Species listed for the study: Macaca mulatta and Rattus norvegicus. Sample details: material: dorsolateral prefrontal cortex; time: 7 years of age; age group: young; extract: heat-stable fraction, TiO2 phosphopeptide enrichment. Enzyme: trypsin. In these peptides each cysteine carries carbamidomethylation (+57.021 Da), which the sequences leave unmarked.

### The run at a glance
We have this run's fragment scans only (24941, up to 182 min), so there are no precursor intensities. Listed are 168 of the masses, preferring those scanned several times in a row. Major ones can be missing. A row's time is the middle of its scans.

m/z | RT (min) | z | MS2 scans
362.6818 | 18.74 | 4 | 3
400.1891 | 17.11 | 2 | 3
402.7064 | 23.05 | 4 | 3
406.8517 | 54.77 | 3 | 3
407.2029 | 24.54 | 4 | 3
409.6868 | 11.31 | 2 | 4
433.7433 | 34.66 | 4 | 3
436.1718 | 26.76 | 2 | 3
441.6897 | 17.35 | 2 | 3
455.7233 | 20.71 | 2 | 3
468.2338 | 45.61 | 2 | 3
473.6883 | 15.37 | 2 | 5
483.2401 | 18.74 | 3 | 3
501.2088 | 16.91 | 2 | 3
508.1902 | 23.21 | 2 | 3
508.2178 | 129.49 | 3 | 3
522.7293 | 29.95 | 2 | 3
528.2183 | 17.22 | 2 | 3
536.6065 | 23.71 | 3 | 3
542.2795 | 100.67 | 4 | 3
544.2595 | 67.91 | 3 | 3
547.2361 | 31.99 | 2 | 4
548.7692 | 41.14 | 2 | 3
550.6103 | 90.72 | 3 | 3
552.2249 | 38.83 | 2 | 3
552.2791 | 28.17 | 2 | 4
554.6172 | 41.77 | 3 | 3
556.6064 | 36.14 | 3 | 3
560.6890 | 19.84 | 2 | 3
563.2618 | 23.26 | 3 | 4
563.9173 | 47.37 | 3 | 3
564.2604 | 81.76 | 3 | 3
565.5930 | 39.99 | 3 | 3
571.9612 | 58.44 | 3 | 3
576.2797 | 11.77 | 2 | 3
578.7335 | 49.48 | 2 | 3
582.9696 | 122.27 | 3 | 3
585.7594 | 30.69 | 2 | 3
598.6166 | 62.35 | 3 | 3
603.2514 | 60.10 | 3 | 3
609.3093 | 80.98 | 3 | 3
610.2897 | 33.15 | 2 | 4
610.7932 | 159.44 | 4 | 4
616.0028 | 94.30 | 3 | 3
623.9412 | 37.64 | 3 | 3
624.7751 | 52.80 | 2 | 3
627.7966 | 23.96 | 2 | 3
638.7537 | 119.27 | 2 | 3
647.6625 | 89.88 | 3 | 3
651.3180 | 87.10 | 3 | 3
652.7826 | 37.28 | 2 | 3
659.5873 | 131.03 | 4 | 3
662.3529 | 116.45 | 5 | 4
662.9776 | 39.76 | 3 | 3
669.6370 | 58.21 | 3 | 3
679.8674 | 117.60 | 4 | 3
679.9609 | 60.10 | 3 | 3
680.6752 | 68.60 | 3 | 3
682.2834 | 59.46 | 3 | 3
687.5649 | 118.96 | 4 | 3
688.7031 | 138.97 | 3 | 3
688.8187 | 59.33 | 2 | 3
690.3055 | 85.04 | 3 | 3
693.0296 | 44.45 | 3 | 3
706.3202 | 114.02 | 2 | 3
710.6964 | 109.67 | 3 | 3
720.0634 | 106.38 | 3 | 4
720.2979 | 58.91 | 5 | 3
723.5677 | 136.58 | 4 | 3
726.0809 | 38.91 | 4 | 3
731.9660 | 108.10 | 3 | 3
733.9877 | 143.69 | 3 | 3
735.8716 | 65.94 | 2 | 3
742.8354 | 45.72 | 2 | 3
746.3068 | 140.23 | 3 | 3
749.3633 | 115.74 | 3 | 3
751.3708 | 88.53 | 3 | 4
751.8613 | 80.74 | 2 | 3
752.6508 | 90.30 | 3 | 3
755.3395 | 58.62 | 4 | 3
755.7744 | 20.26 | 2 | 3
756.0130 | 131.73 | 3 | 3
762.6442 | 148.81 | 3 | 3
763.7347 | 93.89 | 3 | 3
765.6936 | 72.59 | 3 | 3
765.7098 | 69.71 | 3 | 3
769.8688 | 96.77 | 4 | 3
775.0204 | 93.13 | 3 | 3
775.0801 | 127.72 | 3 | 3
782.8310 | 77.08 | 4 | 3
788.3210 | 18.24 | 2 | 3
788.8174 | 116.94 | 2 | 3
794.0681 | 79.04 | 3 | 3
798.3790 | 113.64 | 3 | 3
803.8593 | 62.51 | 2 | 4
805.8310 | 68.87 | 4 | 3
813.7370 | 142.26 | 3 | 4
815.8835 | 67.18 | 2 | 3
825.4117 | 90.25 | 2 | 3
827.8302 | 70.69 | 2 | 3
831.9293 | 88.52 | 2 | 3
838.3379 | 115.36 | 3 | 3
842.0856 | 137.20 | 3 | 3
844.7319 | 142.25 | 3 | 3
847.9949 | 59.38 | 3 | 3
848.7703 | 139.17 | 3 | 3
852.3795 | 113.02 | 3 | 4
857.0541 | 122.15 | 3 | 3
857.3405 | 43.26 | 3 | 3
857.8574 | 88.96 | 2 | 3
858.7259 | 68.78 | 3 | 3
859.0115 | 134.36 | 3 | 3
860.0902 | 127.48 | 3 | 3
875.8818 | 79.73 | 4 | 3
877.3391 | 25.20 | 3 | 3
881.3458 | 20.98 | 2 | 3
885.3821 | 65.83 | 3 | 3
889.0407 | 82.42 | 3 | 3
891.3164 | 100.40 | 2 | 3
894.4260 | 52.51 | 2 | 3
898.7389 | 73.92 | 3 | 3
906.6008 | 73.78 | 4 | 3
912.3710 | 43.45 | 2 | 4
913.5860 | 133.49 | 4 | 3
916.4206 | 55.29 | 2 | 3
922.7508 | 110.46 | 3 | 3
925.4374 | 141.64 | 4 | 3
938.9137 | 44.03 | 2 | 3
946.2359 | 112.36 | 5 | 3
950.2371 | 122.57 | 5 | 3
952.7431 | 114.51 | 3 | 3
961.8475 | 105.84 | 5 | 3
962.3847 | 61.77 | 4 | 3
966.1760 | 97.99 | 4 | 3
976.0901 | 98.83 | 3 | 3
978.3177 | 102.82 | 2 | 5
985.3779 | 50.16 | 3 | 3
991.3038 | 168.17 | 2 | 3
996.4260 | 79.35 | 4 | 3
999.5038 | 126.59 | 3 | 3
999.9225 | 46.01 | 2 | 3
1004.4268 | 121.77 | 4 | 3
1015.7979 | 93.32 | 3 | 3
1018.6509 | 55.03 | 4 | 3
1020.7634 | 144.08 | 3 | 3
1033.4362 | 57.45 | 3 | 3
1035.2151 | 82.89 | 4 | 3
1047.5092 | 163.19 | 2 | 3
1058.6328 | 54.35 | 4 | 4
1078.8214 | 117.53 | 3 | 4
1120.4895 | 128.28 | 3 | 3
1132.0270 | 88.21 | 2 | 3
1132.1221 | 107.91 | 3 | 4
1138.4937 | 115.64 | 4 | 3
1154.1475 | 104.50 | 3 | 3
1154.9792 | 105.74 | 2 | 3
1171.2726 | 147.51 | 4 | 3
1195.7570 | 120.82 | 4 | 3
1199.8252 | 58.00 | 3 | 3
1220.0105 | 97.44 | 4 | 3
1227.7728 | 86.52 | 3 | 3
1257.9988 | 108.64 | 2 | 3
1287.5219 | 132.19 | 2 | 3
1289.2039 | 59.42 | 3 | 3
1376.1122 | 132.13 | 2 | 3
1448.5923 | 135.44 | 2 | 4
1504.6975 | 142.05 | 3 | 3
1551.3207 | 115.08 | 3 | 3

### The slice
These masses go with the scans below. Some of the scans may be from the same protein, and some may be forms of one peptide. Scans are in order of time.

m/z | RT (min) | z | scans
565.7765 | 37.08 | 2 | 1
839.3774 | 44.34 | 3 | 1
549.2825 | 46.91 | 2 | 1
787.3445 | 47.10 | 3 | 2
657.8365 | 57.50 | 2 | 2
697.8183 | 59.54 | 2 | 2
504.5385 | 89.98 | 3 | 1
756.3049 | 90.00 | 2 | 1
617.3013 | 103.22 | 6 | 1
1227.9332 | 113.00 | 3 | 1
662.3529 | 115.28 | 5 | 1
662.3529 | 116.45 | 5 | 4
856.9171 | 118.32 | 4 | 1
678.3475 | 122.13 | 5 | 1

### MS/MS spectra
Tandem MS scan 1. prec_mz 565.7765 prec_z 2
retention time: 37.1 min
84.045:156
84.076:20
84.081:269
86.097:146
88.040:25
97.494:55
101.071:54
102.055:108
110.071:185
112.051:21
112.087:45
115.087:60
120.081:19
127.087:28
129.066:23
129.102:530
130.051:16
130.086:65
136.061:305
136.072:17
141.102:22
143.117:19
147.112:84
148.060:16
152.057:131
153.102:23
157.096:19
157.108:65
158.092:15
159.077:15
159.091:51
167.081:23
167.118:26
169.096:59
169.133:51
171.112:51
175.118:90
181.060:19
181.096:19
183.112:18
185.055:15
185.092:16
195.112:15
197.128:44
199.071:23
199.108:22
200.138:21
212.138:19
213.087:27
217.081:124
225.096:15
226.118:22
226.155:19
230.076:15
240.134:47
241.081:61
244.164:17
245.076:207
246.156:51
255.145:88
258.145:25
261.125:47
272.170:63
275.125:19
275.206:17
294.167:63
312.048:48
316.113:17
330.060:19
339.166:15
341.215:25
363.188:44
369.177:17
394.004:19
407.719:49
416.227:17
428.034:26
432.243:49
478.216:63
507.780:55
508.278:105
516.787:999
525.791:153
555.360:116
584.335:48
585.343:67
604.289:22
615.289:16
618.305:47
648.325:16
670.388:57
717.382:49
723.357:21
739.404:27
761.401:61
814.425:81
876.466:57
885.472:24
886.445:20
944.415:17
Fragment matches: 175.118: y1, 272.170: y2, 555.360: y5, 670.388: y6, 294.167: b2, 157.108: y1-H2O, 158.092: y1-NH3, 255.145: y2-NH3, 739.404: y7-H3PO4, 876.466: y8-H3PO4, 363.188: b3-H3PO4, 478.216: b4-H3PO4, 648.325: b6-H3PO4, 761.401: b7-H3PO4, 516.787: p-H3PO4^2+, 86.097: imm. L/I, 88.040: imm. D, 110.071: imm. H, 112.087: imm. R-NH3
Best candidate: RHS[Phospho]DVALPR
Confidence: very strong
From: Regulating synaptic membrane exocytosis 1 (RIMS1, F6R888)
Likely co-fragmented peptide: DEAPVADGVEK (2+), giving 147.112: y1, 245.076: b2, 316.113: b3, 432.243: y4, 618.305: y6, 814.425: y8, 885.472: y9

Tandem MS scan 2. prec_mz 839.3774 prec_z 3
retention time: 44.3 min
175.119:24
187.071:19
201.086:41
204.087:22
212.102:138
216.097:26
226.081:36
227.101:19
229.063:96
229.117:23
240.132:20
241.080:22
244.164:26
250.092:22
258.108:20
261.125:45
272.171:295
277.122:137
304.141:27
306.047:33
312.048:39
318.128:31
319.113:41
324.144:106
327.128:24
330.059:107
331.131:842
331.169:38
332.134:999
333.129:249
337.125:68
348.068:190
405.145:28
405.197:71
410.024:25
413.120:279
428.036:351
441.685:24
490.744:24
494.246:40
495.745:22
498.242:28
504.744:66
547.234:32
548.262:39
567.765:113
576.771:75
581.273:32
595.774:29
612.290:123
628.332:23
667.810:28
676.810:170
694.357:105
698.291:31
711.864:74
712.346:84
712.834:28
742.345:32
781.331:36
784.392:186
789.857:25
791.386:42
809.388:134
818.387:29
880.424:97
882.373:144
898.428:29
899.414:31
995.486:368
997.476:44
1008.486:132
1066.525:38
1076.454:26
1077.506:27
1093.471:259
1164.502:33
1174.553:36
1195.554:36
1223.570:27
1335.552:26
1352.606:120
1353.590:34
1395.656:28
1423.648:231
Fragment matches: 175.119: y1, 272.171: y2, 698.291: y6, 882.373: y8, 441.685: y8^2+, 1093.471: y10, 547.234: y10^2+, 1164.502: y11, 494.246: b4, 581.273: b5, 694.357: b6, 809.388: b7, 405.197: b7^2+, 880.424: b8, 1008.486: b9, 504.744: b9^2+, 548.262: b10^2+, 576.771: b11^2+, 1223.570: b12, 612.290: b12^2+, 1352.606: b13, 676.810: b13^2+, 1423.648: b14, 784.392: y8-H3PO4, 898.428: y9-H3PO4, 995.486: y10-H3PO4, 498.242: y10-H3PO4^2+, 1066.525: y11-H3PO4, 1195.554: y12-H3PO4, 495.745: b9-H2O^2+, 1077.506: b10-H2O, 567.765: b11-H2O^2+, 667.810: b13-H2O^2+, 1395.656: a14, 187.071: int(DA), 201.086: int(AE), 212.102: int(PN), 216.097: int(QS), 229.117: int(ID), 258.108: int(GAE)
Best candidate: REHASIDAQSGAEAPNPSTSAS[Phospho]PR
Confidence: moderate
Alternatives: REHASIDAQSGAEAPNPSTS[Phospho]ASPR - very weak; REHASIDAQSGAEAPNPST[Phospho]SASPR - very weak
From: NAD-dependent protein deacetylase (SIRT2, H9YXU3)

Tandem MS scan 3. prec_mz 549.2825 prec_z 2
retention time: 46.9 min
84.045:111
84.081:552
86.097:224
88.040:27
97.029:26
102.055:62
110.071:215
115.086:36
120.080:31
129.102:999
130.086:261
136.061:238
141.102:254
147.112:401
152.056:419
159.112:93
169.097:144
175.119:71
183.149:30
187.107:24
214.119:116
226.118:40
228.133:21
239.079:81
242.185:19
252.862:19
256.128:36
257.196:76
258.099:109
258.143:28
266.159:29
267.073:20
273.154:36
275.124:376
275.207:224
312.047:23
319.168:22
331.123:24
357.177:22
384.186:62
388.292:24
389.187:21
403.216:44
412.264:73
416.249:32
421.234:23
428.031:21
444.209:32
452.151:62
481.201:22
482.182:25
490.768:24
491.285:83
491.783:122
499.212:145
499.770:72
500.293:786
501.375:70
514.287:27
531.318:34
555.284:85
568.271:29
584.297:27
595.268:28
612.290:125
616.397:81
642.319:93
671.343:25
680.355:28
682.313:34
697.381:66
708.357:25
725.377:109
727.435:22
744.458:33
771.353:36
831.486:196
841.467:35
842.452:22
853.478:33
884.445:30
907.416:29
Fragment matches: 147.112: y1, 275.207: y2, 388.292: y3, 501.375: y4, 616.397: y5, 744.458: y6, 831.486: y7, 416.249: y7^2+, 267.073: b2, 129.102: y1-H2O, 130.086: y1-NH3, 257.196: y2-H2O, 727.435: y6-NH3, 169.097: b2-H3PO4, 256.128: b3-H3PO4, 384.186: b4-H3PO4, 499.212: b5-H3PO4, 612.290: b6-H3PO4, 725.377: b7-H3PO4, 853.478: b8-H3PO4, 239.079: a2, 500.293: p-H3PO4^2+, 331.123: int(SQD), 357.177: int(QDL), 444.209: int(SQDL), 84.045: imm. Q-NH3, 84.081: imm. K-NH3, 86.097: imm. L/I, 88.040: imm. D
Best candidate: S[Phospho]VSQDLIKK
Confidence: very strong
From: LIM and calponin homology domains 1 (LIMCH1, A0A1D5QBM7)

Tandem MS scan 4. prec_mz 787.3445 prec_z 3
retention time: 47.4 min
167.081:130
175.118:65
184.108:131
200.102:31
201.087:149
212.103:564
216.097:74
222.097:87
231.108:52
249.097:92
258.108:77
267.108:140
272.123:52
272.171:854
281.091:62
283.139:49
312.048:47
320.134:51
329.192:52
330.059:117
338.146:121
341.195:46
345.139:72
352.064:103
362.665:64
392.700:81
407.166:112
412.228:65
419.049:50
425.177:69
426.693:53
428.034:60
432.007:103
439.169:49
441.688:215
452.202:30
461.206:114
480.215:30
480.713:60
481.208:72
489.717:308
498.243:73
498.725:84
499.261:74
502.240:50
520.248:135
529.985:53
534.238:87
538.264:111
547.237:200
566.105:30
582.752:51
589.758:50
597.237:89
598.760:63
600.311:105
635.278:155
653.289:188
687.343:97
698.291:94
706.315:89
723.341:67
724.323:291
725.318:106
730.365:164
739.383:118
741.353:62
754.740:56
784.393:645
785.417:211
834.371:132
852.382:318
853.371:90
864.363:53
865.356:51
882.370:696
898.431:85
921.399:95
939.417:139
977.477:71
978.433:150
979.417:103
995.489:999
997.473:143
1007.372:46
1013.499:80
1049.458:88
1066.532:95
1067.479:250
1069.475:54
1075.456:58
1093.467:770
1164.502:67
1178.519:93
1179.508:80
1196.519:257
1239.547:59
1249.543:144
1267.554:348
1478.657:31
Fragment matches: 175.118: y1, 272.171: y2, 439.169: y3, 597.237: y5, 698.291: y6, 882.370: y8, 441.688: y8^2+, 1093.467: y10, 547.237: y10^2+, 1164.502: y11, 582.752: y11^2+, 267.108: b2, 338.146: b3, 425.177: b4, 538.264: b5, 653.289: b6, 724.323: b7, 362.665: b7^2+, 852.382: b8, 426.693: b8^2+, 939.417: b9, 498.725: b10^2+, 1067.479: b11, 534.238: b11^2+, 1196.519: b12, 598.760: b12^2+, 1267.554: b13, 1478.657: b15, 341.195: y3-H3PO4, 412.228: y4-H3PO4, 499.261: y5-H3PO4, 600.311: y6-H3PO4, 687.343: y7-H3PO4, 784.393: y8-H3PO4, 864.363: y8-H2O, 392.700: y8-H3PO4^2+, 898.431: y9-H3PO4, 995.489: y10-H3PO4, 1075.456: y10-H2O, 498.243: y10-H3PO4^2+, 1066.532: y11-H3PO4, 249.097: b2-H2O, 320.134: b3-H2O, 407.166: b4-H2O, 520.248: b5-H2O, 635.278: b6-H2O, 706.315: b7-H2O, 834.371: b8-H2O, 921.399: b9-H2O, 461.206: b9-H2O^2+, 978.433: b10-H2O, 979.417: b10-NH3, 489.717: b10-H2O^2+, 1049.458: b11-H2O, 1178.519: b12-H2O, 589.758: b12-H2O^2+, 1249.543: b13-H2O, 184.108: int(PN-CO), 200.102: int(AQ), 201.087: int(AE), 212.103: int(PN), 216.097: int(QS), 258.108: int(GAE), 272.123: int(AEA), 283.139: int(APN), 345.139: int(SGAE)
Best candidate: EHASIDAQSGAEAPNPSTSAS[Phospho]PR
Confidence: very strong
From: NAD-dependent protein deacetylase (SIRT2, H9YXU3)

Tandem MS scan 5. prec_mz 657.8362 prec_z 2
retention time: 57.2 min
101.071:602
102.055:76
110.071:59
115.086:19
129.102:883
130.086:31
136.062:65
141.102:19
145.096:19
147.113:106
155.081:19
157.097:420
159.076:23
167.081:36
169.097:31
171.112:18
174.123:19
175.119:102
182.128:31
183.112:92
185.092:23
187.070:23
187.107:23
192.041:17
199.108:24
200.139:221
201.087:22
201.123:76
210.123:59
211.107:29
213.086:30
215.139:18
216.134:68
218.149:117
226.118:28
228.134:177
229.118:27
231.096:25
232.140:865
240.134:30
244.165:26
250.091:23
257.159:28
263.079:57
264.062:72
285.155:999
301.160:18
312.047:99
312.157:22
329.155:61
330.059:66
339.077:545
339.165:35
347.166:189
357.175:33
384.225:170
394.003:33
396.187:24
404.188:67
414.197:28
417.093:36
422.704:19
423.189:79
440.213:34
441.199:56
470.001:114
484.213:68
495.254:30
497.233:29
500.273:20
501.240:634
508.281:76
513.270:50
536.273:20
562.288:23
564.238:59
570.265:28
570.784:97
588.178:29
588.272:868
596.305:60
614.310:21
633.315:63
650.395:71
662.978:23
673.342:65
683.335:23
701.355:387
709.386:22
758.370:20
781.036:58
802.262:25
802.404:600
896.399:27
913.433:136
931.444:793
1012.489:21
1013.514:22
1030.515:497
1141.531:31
Fragment matches: 175.119: y1, 232.140: y2, 347.166: y3, 404.188: y4, 501.240: y5, 588.272: y6, 701.355: y7, 802.404: y8, 931.444: y9, 1030.515: y10, 157.097: b2, 285.155: b3, 384.225: b4, 513.270: b5, 614.310: b6, 329.155: y3-H2O, 484.213: y5-NH3, 570.265: y6-H2O, 913.433: y9-H2O, 570.784: y11-H2O^2+, 495.254: b5-H2O, 596.305: b6-H2O, 709.386: b7-H2O, 129.102: a2, 257.159: a3, 155.081: int(PG), 167.081: int(SP-H2O), 183.112: int(IS-H2O), 185.092: int(SP), 200.139: int(VQ-CO), 201.123: int(IS), 211.107: int(VE-H2O), 213.086: int(ET-H2O), 215.139: int(TI), 228.134: int(VQ), 229.118: int(VE), 231.096: int(ET), 339.165: int(QVE-H2O), 357.175: int(QVE), 101.071: imm. Q, 102.055: imm. E
Best candidate: GVQVETISPGDGR
Confidence: very strong
From: peptidylprolyl isomerase (EGK_02578, G7N2R1)

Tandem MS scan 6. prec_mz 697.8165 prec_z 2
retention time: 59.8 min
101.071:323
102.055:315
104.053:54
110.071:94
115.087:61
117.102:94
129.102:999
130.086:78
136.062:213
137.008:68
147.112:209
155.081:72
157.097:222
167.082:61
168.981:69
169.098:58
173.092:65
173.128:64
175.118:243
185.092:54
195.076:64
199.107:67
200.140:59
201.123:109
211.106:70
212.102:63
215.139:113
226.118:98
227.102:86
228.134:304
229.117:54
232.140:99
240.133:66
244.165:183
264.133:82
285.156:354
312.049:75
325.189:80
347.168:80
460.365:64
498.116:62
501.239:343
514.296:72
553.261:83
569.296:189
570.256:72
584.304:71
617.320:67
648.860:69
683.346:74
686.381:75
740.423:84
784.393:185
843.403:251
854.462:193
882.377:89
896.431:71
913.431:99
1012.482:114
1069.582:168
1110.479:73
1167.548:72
Compared with scan 5, the neutral mass is about 79.96 Da heavier. Recurring here: that scan's b2, b3, y1, y2, y3 and y5. Moved by the same mass: scan 5's y8 to 882.377, y10 to 1110.479.
Fragment matches: 175.118: y1, 232.140: y2, 347.168: y3, 501.239: y5, 882.377: y8, 1110.479: y10, 157.097: b2, 285.156: b3, 570.256: y6-H3PO4, 683.346: y7-H3PO4, 784.393: y8-H3PO4, 913.431: y9-H3PO4, 129.102: a2, 101.071: imm. Q, 102.055: imm. E
Best candidate: GVQVETIS[Phospho]PGDGR
Confidence: very strong
From: peptidylprolyl isomerase (EGK_02578, G7N2R1)

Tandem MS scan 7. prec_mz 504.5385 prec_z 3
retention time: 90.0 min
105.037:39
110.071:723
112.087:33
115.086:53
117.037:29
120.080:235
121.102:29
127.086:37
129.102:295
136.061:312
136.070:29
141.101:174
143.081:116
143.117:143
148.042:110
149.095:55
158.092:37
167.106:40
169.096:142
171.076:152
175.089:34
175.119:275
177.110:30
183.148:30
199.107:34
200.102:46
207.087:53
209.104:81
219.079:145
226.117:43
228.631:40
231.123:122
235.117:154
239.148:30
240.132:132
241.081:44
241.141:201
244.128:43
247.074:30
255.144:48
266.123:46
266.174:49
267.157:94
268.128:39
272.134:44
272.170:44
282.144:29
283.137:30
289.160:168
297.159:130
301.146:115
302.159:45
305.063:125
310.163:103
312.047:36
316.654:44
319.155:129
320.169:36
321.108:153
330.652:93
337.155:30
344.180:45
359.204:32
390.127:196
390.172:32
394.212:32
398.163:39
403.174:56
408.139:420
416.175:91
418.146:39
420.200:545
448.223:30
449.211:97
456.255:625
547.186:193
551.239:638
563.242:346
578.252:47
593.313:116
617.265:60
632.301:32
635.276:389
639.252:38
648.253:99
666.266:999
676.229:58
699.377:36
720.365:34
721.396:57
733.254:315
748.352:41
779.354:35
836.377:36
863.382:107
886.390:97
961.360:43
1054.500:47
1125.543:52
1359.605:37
Fragment matches: 175.119: y1, 289.160: y2, 420.200: y3, 551.239: y4, 666.266: y5, 779.354: y6, 836.377: y7, 305.063: b2, 418.146: b3, 547.186: b4, 676.229: b5, 733.254: b6, 961.360: b8, 158.092: y1-NH3, 272.134: y2-NH3, 403.174: y3-NH3, 648.253: y5-H2O, 207.087: b2-H3PO4, 320.169: b3-H3PO4, 449.211: b4-H3PO4, 578.252: b5-H3PO4, 635.276: b6-H3PO4, 748.352: b7-H3PO4, 863.382: b8-H3PO4, 219.079: int(DM-CO), 247.074: int(DM), 110.071: imm. H, 112.087: imm. R-NH3
Best candidate: HS[Phospho]LEEGLDMMNR
Confidence: very strong
From: Family with sequence similarity 122B isoform 1 (FAM122B, H9Z5R7)

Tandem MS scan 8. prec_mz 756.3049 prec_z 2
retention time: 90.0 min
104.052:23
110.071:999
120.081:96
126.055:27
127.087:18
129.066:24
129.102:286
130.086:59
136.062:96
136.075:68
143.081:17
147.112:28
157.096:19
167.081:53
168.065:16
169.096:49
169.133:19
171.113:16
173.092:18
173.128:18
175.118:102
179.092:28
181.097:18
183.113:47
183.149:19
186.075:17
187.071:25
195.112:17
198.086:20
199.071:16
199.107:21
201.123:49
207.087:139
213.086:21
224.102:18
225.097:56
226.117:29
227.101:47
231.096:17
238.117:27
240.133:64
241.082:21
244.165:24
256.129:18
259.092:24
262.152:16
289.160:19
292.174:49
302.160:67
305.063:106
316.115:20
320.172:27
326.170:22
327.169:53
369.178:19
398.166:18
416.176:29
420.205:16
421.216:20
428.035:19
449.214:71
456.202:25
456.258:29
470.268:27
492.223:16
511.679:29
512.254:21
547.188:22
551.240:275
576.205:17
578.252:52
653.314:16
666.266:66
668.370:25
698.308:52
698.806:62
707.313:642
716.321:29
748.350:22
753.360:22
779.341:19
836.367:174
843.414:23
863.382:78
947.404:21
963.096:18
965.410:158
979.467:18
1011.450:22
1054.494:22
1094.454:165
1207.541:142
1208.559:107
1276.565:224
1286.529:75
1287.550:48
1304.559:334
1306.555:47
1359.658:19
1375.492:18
The same neutral mass as scan 7, at another charge and at about the same time. The peaks in common include scan 7's b4, y1, y2, y3, y4, y5, y6 and y7.
Fragment matches: 175.118: y1, 289.160: y2, 420.205: y3, 551.240: y4, 666.266: y5, 779.341: y6, 836.367: y7, 965.410: y8, 1094.454: y9, 1207.541: y10, 305.063: b2, 547.188: b4, 947.404: y8-H2O, 1276.565: y11-H3PO4, 207.087: b2-H3PO4, 320.172: b3-H3PO4, 449.214: b4-H3PO4, 578.252: b5-H3PO4, 748.350: b7-H3PO4, 863.382: b8-H3PO4, 707.313: p-H3PO4^2+, 171.113: int(GL), 187.071: int(EG), 231.096: int(EE-CO), 241.082: int(EE-H2O), 259.092: int(EE), 316.115: int(EEG), 104.052: imm. M, 110.071: imm. H
Best candidate: HS[Phospho]LEEGLDMMNR
Confidence: very strong
From: Family with sequence similarity 122B isoform 1 (FAM122B, H9Z5R7)

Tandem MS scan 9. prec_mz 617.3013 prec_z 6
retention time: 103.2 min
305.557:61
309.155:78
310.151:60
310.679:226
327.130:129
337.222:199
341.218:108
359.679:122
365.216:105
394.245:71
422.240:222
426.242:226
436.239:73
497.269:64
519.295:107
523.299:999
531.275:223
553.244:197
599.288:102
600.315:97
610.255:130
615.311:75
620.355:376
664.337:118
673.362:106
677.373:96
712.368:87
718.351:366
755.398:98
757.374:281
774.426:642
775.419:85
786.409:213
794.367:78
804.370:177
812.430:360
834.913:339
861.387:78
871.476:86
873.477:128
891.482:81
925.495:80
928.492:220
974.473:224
Fragment matches: 426.242: y4, 523.299: y5, 620.355: y6, 310.679: y6^2+, 677.373: y7, 774.426: y8, 871.476: y9, 436.239: y9^2+, 928.492: y10, 615.311: y13^2+, 712.368: y15^2+, 891.482: b9-H3PO4, 309.155: int(GPPG), 327.130: int(PDN), 365.216: int(PGPL), 422.240: int(PGPLG), 519.295: int(PGPLGP), 553.244: int(PPGPM[Oxidation]G)
Best candidate: EKVVS[Phospho]PPATPDNPADSPAPGPLGPPGPM[Oxidation]GPPGPPGPPR with an M+1 precursor
Confidence: very weak
Alternatives: EKVVS[Phospho]PPATPDNPADSPAPGPLGPP[Oxidation]GPMGPPGPPGPPR with an M+1 precursor - very weak; EKVVS[Phospho]PPATPDNPADSPAP[Oxidation]GPLGPPGPMGPPGPPGPPR with an M+1 precursor - very weak; EKVVSPPAT[Phospho]PDNPADSPAPGPLGPPGPM[Oxidation]GPPGPPGPPR with an M+1 precursor - very weak
From: SH3-containing GRB2-like protein 3-interacting protein 1 (SGIP1, F7HM60), if the peptide is right

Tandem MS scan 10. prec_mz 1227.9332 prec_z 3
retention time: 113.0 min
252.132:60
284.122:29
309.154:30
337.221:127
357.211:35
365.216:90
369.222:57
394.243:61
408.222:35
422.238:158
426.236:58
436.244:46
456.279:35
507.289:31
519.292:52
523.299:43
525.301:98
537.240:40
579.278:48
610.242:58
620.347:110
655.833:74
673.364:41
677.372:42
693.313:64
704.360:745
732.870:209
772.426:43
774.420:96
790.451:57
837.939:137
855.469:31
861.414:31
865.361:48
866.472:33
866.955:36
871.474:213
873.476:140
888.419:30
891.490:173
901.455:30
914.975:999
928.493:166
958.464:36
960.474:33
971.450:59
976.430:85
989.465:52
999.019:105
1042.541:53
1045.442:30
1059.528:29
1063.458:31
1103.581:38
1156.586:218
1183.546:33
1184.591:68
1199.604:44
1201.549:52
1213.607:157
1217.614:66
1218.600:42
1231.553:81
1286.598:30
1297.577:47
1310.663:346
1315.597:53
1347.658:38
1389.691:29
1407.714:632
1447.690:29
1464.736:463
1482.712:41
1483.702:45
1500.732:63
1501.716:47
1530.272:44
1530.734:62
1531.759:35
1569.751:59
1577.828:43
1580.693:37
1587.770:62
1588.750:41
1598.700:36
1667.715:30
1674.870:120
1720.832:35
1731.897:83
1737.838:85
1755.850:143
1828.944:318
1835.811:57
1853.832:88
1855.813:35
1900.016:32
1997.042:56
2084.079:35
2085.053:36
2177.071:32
Fragment matches: 369.222: y3, 523.299: y5, 620.347: y6, 677.372: y7, 774.420: y8, 871.474: y9, 436.244: y9^2+, 928.493: y10, 1059.528: y11, 1156.586: y12, 1213.607: y13, 1310.663: y14, 655.833: y14^2+, 1407.714: y15, 704.360: y15^2+, 1464.736: y16, 732.870: y16^2+, 1577.828: y17, 1674.870: y18, 837.939: y18^2+, 1731.897: y19, 1828.944: y20, 914.975: y20^2+, 1997.042: y22, 999.019: y22^2+, 2084.079: y23, 1042.541: y23^2+, 357.211: b3, 456.279: b4, 888.419: b8, 989.465: b9, 1201.549: b11, 1315.597: b12, 1598.700: b15, 1853.832: b18, 1447.690: y16-NH3, 525.301: b5-H3PO4, 790.451: b8-H3PO4, 891.490: b9-H3PO4, 971.450: b9-H2O, 1103.581: b11-H3PO4, 1183.546: b11-H2O, 1217.614: b12-H3PO4, 1297.577: b12-H2O, 1500.732: b15-H3PO4, 1580.693: b15-H2O, 1587.770: b16-H3PO4, 1667.715: b16-H2O, 1755.850: b18-H3PO4, 1835.811: b18-H2O, 2177.071: b23-H3PO4, 1482.712: b32-H3PO4^2+, 252.132: int(PGP), 284.122: int(PAD), 309.154: int(GPPG), 365.216: int(PGPL), 422.238: int(PGPLG), 519.292: int(PGPLGP), 579.278: int(PPATPD), 610.242: int(PDNPAD)
Best candidate: EKVVS[Phospho]PPATPDNPADSPAPGPLGPPGPMGPPGPPGPPR
Confidence: very strong
From: SH3-containing GRB2-like protein 3-interacting protein 1 (SGIP1, F7HM60)

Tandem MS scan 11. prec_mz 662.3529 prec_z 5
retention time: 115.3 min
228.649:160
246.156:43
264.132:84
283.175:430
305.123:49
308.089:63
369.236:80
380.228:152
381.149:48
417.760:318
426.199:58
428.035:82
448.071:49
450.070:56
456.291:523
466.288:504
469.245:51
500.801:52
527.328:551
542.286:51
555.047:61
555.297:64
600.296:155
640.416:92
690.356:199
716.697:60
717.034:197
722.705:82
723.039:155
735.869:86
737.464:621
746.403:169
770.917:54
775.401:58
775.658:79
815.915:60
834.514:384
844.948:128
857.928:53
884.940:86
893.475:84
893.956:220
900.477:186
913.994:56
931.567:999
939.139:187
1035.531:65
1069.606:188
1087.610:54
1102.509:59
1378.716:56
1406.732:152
Fragment matches: 246.156: y2, 456.291: y4, 228.649: y4^2+, 527.328: y5, 640.416: y6, 737.464: y7, 369.236: y7^2+, 834.514: y8, 417.760: y8^2+, 931.567: y9, 466.288: y9^2+, 939.139: y27^3+, 844.948: b17^2+, 893.475: b18^2+, 500.801: y10-H3PO4^2+, 1087.610: y11-H3PO4, 893.956: y17-NH3^2+, 900.477: b10-H2O, 283.175: int(PGK), 380.228: int(PPGK), 426.199: int(PGVGD)
Best candidate: LPPGKPGVGDVSRPFSPPIHSSS[Phospho]PPPIAPLAR
Confidence: moderate
Alternatives: LPPGKPGVGDVSRPFSPPIHS[Phospho]SSPPPIAPLAR - very weak; LPPGKPGVGDVSRPFS[Phospho]PPIHSSSPPPIAPLAR - very weak; LPPGKPGVGDVSRPFSPPIHSS[Phospho]SPPPIAPLAR - very weak
From: SH3-containing GRB2-like protein 3-interacting protein 1 (SGIP1, F7HM60)

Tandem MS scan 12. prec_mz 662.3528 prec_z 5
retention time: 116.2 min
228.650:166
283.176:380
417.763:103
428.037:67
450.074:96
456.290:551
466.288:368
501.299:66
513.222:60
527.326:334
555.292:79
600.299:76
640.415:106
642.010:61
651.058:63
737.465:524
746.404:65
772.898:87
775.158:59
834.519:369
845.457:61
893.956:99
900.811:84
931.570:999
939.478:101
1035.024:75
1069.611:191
Fragment matches: 456.290: y4, 228.650: y4^2+, 527.326: y5, 640.415: y6, 737.465: y7, 834.519: y8, 417.763: y8^2+, 931.570: y9, 466.288: y9^2+, 893.956: y17-NH3^2+, 283.176: int(PGK)
Best candidate: LPPGKPGVGDVSRPFSPPIHSSS[Phospho]PPPIAPLAR
Confidence: very weak
Alternatives: LPPGKPGVGDVSRPFS[Phospho]PPIHSSSPPPIAPLAR - very weak; LPPGKPGVGDVSRPFSPPIHS[Phospho]SSPPPIAPLAR - very weak
From: SH3-containing GRB2-like protein 3-interacting protein 1 (SGIP1, F7HM60), if the peptide is right

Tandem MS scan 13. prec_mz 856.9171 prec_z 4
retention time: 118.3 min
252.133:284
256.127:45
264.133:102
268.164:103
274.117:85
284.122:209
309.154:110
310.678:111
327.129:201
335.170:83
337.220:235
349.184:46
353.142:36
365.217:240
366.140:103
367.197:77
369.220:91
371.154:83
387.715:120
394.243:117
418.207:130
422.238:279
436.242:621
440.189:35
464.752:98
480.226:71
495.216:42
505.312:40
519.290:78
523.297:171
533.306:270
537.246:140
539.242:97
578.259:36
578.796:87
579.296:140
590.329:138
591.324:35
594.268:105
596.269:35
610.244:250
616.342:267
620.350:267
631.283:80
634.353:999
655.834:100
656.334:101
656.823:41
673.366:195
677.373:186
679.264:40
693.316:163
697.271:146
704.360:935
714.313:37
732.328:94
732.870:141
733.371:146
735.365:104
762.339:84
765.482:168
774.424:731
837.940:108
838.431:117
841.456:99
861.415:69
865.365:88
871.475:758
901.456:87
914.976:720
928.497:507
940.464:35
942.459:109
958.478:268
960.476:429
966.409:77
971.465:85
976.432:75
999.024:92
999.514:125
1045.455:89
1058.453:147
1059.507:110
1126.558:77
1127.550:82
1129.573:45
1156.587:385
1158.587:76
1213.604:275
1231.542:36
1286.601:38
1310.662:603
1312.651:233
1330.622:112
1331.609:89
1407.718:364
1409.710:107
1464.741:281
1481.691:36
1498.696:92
Relative to scan 10, the neutral mass is about 257.14 Da lighter. The peaks in common include scan 10's y14^2+, y15, y15^2+, y16, y16^2+, y18^2+, y20^2+ and y22^2+. Shifted by that mass: that scan's b8 to 631.283 (b6 here), b9 to 732.328 (b7 here), b12 to 1058.453 (b10 here).
Fragment matches: 369.220: y3, 523.297: y5, 620.350: y6, 310.678: y6^2+, 677.373: y7, 774.424: y8, 387.715: y8^2+, 871.475: y9, 436.242: y9^2+, 928.497: y10, 464.752: y10^2+, 1156.587: y12, 578.796: y12^2+, 1213.604: y13, 1310.662: y14, 655.834: y14^2+, 1407.718: y15, 704.360: y15^2+, 1464.741: y16, 732.870: y16^2+, 837.940: y18^2+, 914.976: y20^2+, 999.024: y22^2+, 366.140: b3, 631.283: b6, 732.328: b7, 1058.453: b10, 1126.558: y25-H2O^2+, 268.164: b3-H3PO4, 365.217: b4-H3PO4, 533.306: b6-H3PO4, 634.353: b7-H3PO4, 714.313: b7-H2O, 960.476: b10-H3PO4, 1330.622: b14-H3PO4, 252.133: int(PGP), 256.127: int(SPA), 284.122: int(PAD), 309.154: int(GPPG), 327.129: int(PDN), 349.184: int(PPGP), 367.197: int(PPAT), 371.154: int(PADS), 422.238: int(PGPLG), 480.226: int(PPGPM), 495.216: int(PDNPA), 519.290: int(PGPLGP), 537.246: int(PPGPMG), 539.242: int(PADSPA), 596.269: int(PATPDN), 610.244: int(PDNPAD), 656.334: y14^2+ isotope, 733.371: y16^2+ isotope
Best candidate: VVS[Phospho]PPATPDNPADSPAPGPLGPPGPMGPPGPPGPPR
Confidence: very strong
From: SH3-containing GRB2-like protein 3-interacting protein 1 (SGIP1, F7HM60)

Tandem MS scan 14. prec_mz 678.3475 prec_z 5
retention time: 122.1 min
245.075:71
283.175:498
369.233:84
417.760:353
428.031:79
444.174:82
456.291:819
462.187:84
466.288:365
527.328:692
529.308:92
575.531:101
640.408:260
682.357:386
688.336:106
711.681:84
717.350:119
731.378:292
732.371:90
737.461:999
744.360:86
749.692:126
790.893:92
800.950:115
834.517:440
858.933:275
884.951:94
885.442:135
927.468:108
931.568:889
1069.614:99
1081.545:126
Fragment matches: 456.291: y4, 527.328: y5, 640.408: y6, 737.461: y7, 369.233: y7^2+, 834.517: y8, 417.760: y8^2+, 931.568: y9, 466.288: y9^2+, 858.933: y16^2+, 884.951: b17^2+, 1081.545: y10-NH3, 283.175: int(PGK)
Best candidate: LPPGKPGVGDVSRPFS[Phospho]PPIHSSS[Phospho]PPPIAPLAR
Confidence: weak
Alternatives: LPPGKPGVGDVSRPFS[Phospho]PPIHS[Phospho]SSPPPIAPLAR - very weak; LPPGKPGVGDVS[Phospho]RPFSPPIHSSS[Phospho]PPPIAPLAR - very weak; LPPGKPGVGDVSRPFS[Phospho]PPIHSS[Phospho]SPPPIAPLAR - very weak
From: SH3-containing GRB2-like protein 3-interacting protein 1 (SGIP1, F7HM60), if the peptide is right

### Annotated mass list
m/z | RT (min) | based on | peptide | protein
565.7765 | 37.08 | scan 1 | RHS[Phospho]DVALPR | RIMS1
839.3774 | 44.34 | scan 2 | REHASIDAQSGAEAPNPSTSAS[Phospho]PR (site uncertain) | SIRT2
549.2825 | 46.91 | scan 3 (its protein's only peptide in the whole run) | S[Phospho]VSQDLIKK | LIMCH1 (rests on one peptide)
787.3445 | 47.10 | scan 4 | EHASIDAQSGAEAPNPSTSAS[Phospho]PR | SIRT2
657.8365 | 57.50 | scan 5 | GVQVETISPGDGR | peptidylprolyl isomerase (G7N2R1)
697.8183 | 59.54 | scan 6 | GVQVETIS[Phospho]PGDGR | peptidylprolyl isomerase (G7N2R1)
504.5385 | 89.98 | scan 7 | HS[Phospho]LEEGLDMMNR | FAM122B
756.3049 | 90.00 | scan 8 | HS[Phospho]LEEGLDMMNR | FAM122B
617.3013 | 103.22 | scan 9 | EKVVS[Phospho]PPATPDNPADSPAPGPLGPPGPM[Oxidation]GPPGPPGPPR with an M+1 precursor (only a guess) | SGIP1, if the peptide is right
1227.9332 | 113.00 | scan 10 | EKVVS[Phospho]PPATPDNPADSPAPGPLGPPGPMGPPGPPGPPR | SGIP1
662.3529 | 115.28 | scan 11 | LPPGKPGVGDVSRPFSPPIHSSS[Phospho]PPPIAPLAR (site uncertain) | SGIP1
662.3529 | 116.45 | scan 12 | LPPGKPGVGDVSRPFSPPIHSSS[Phospho]PPPIAPLAR (only a guess) | SGIP1, if the peptide is right
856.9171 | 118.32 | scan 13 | VVS[Phospho]PPATPDNPADSPAPGPLGPPGPMGPPGPPGPPR | SGIP1
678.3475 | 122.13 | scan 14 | LPPGKPGVGDVSRPFS[Phospho]PPIHSSS[Phospho]PPPIAPLAR (only a guess) | SGIP1, if the peptide is right

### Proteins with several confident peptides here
- Scans 2 and 4: 2 peptides of NAD-dependent protein deacetylase (SIRT2, H9YXU3). These scans cover residues 347-370 of its 389 residues.
- Scans 10, 11 and 13: 3 peptides of SH3-containing GRB2-like protein 3-interacting protein 1 (SGIP1, F7HM60). These scans cover residues 331-368 and 471-502 of its 828 residues. Scans 9, 12 and 14 may belong here too.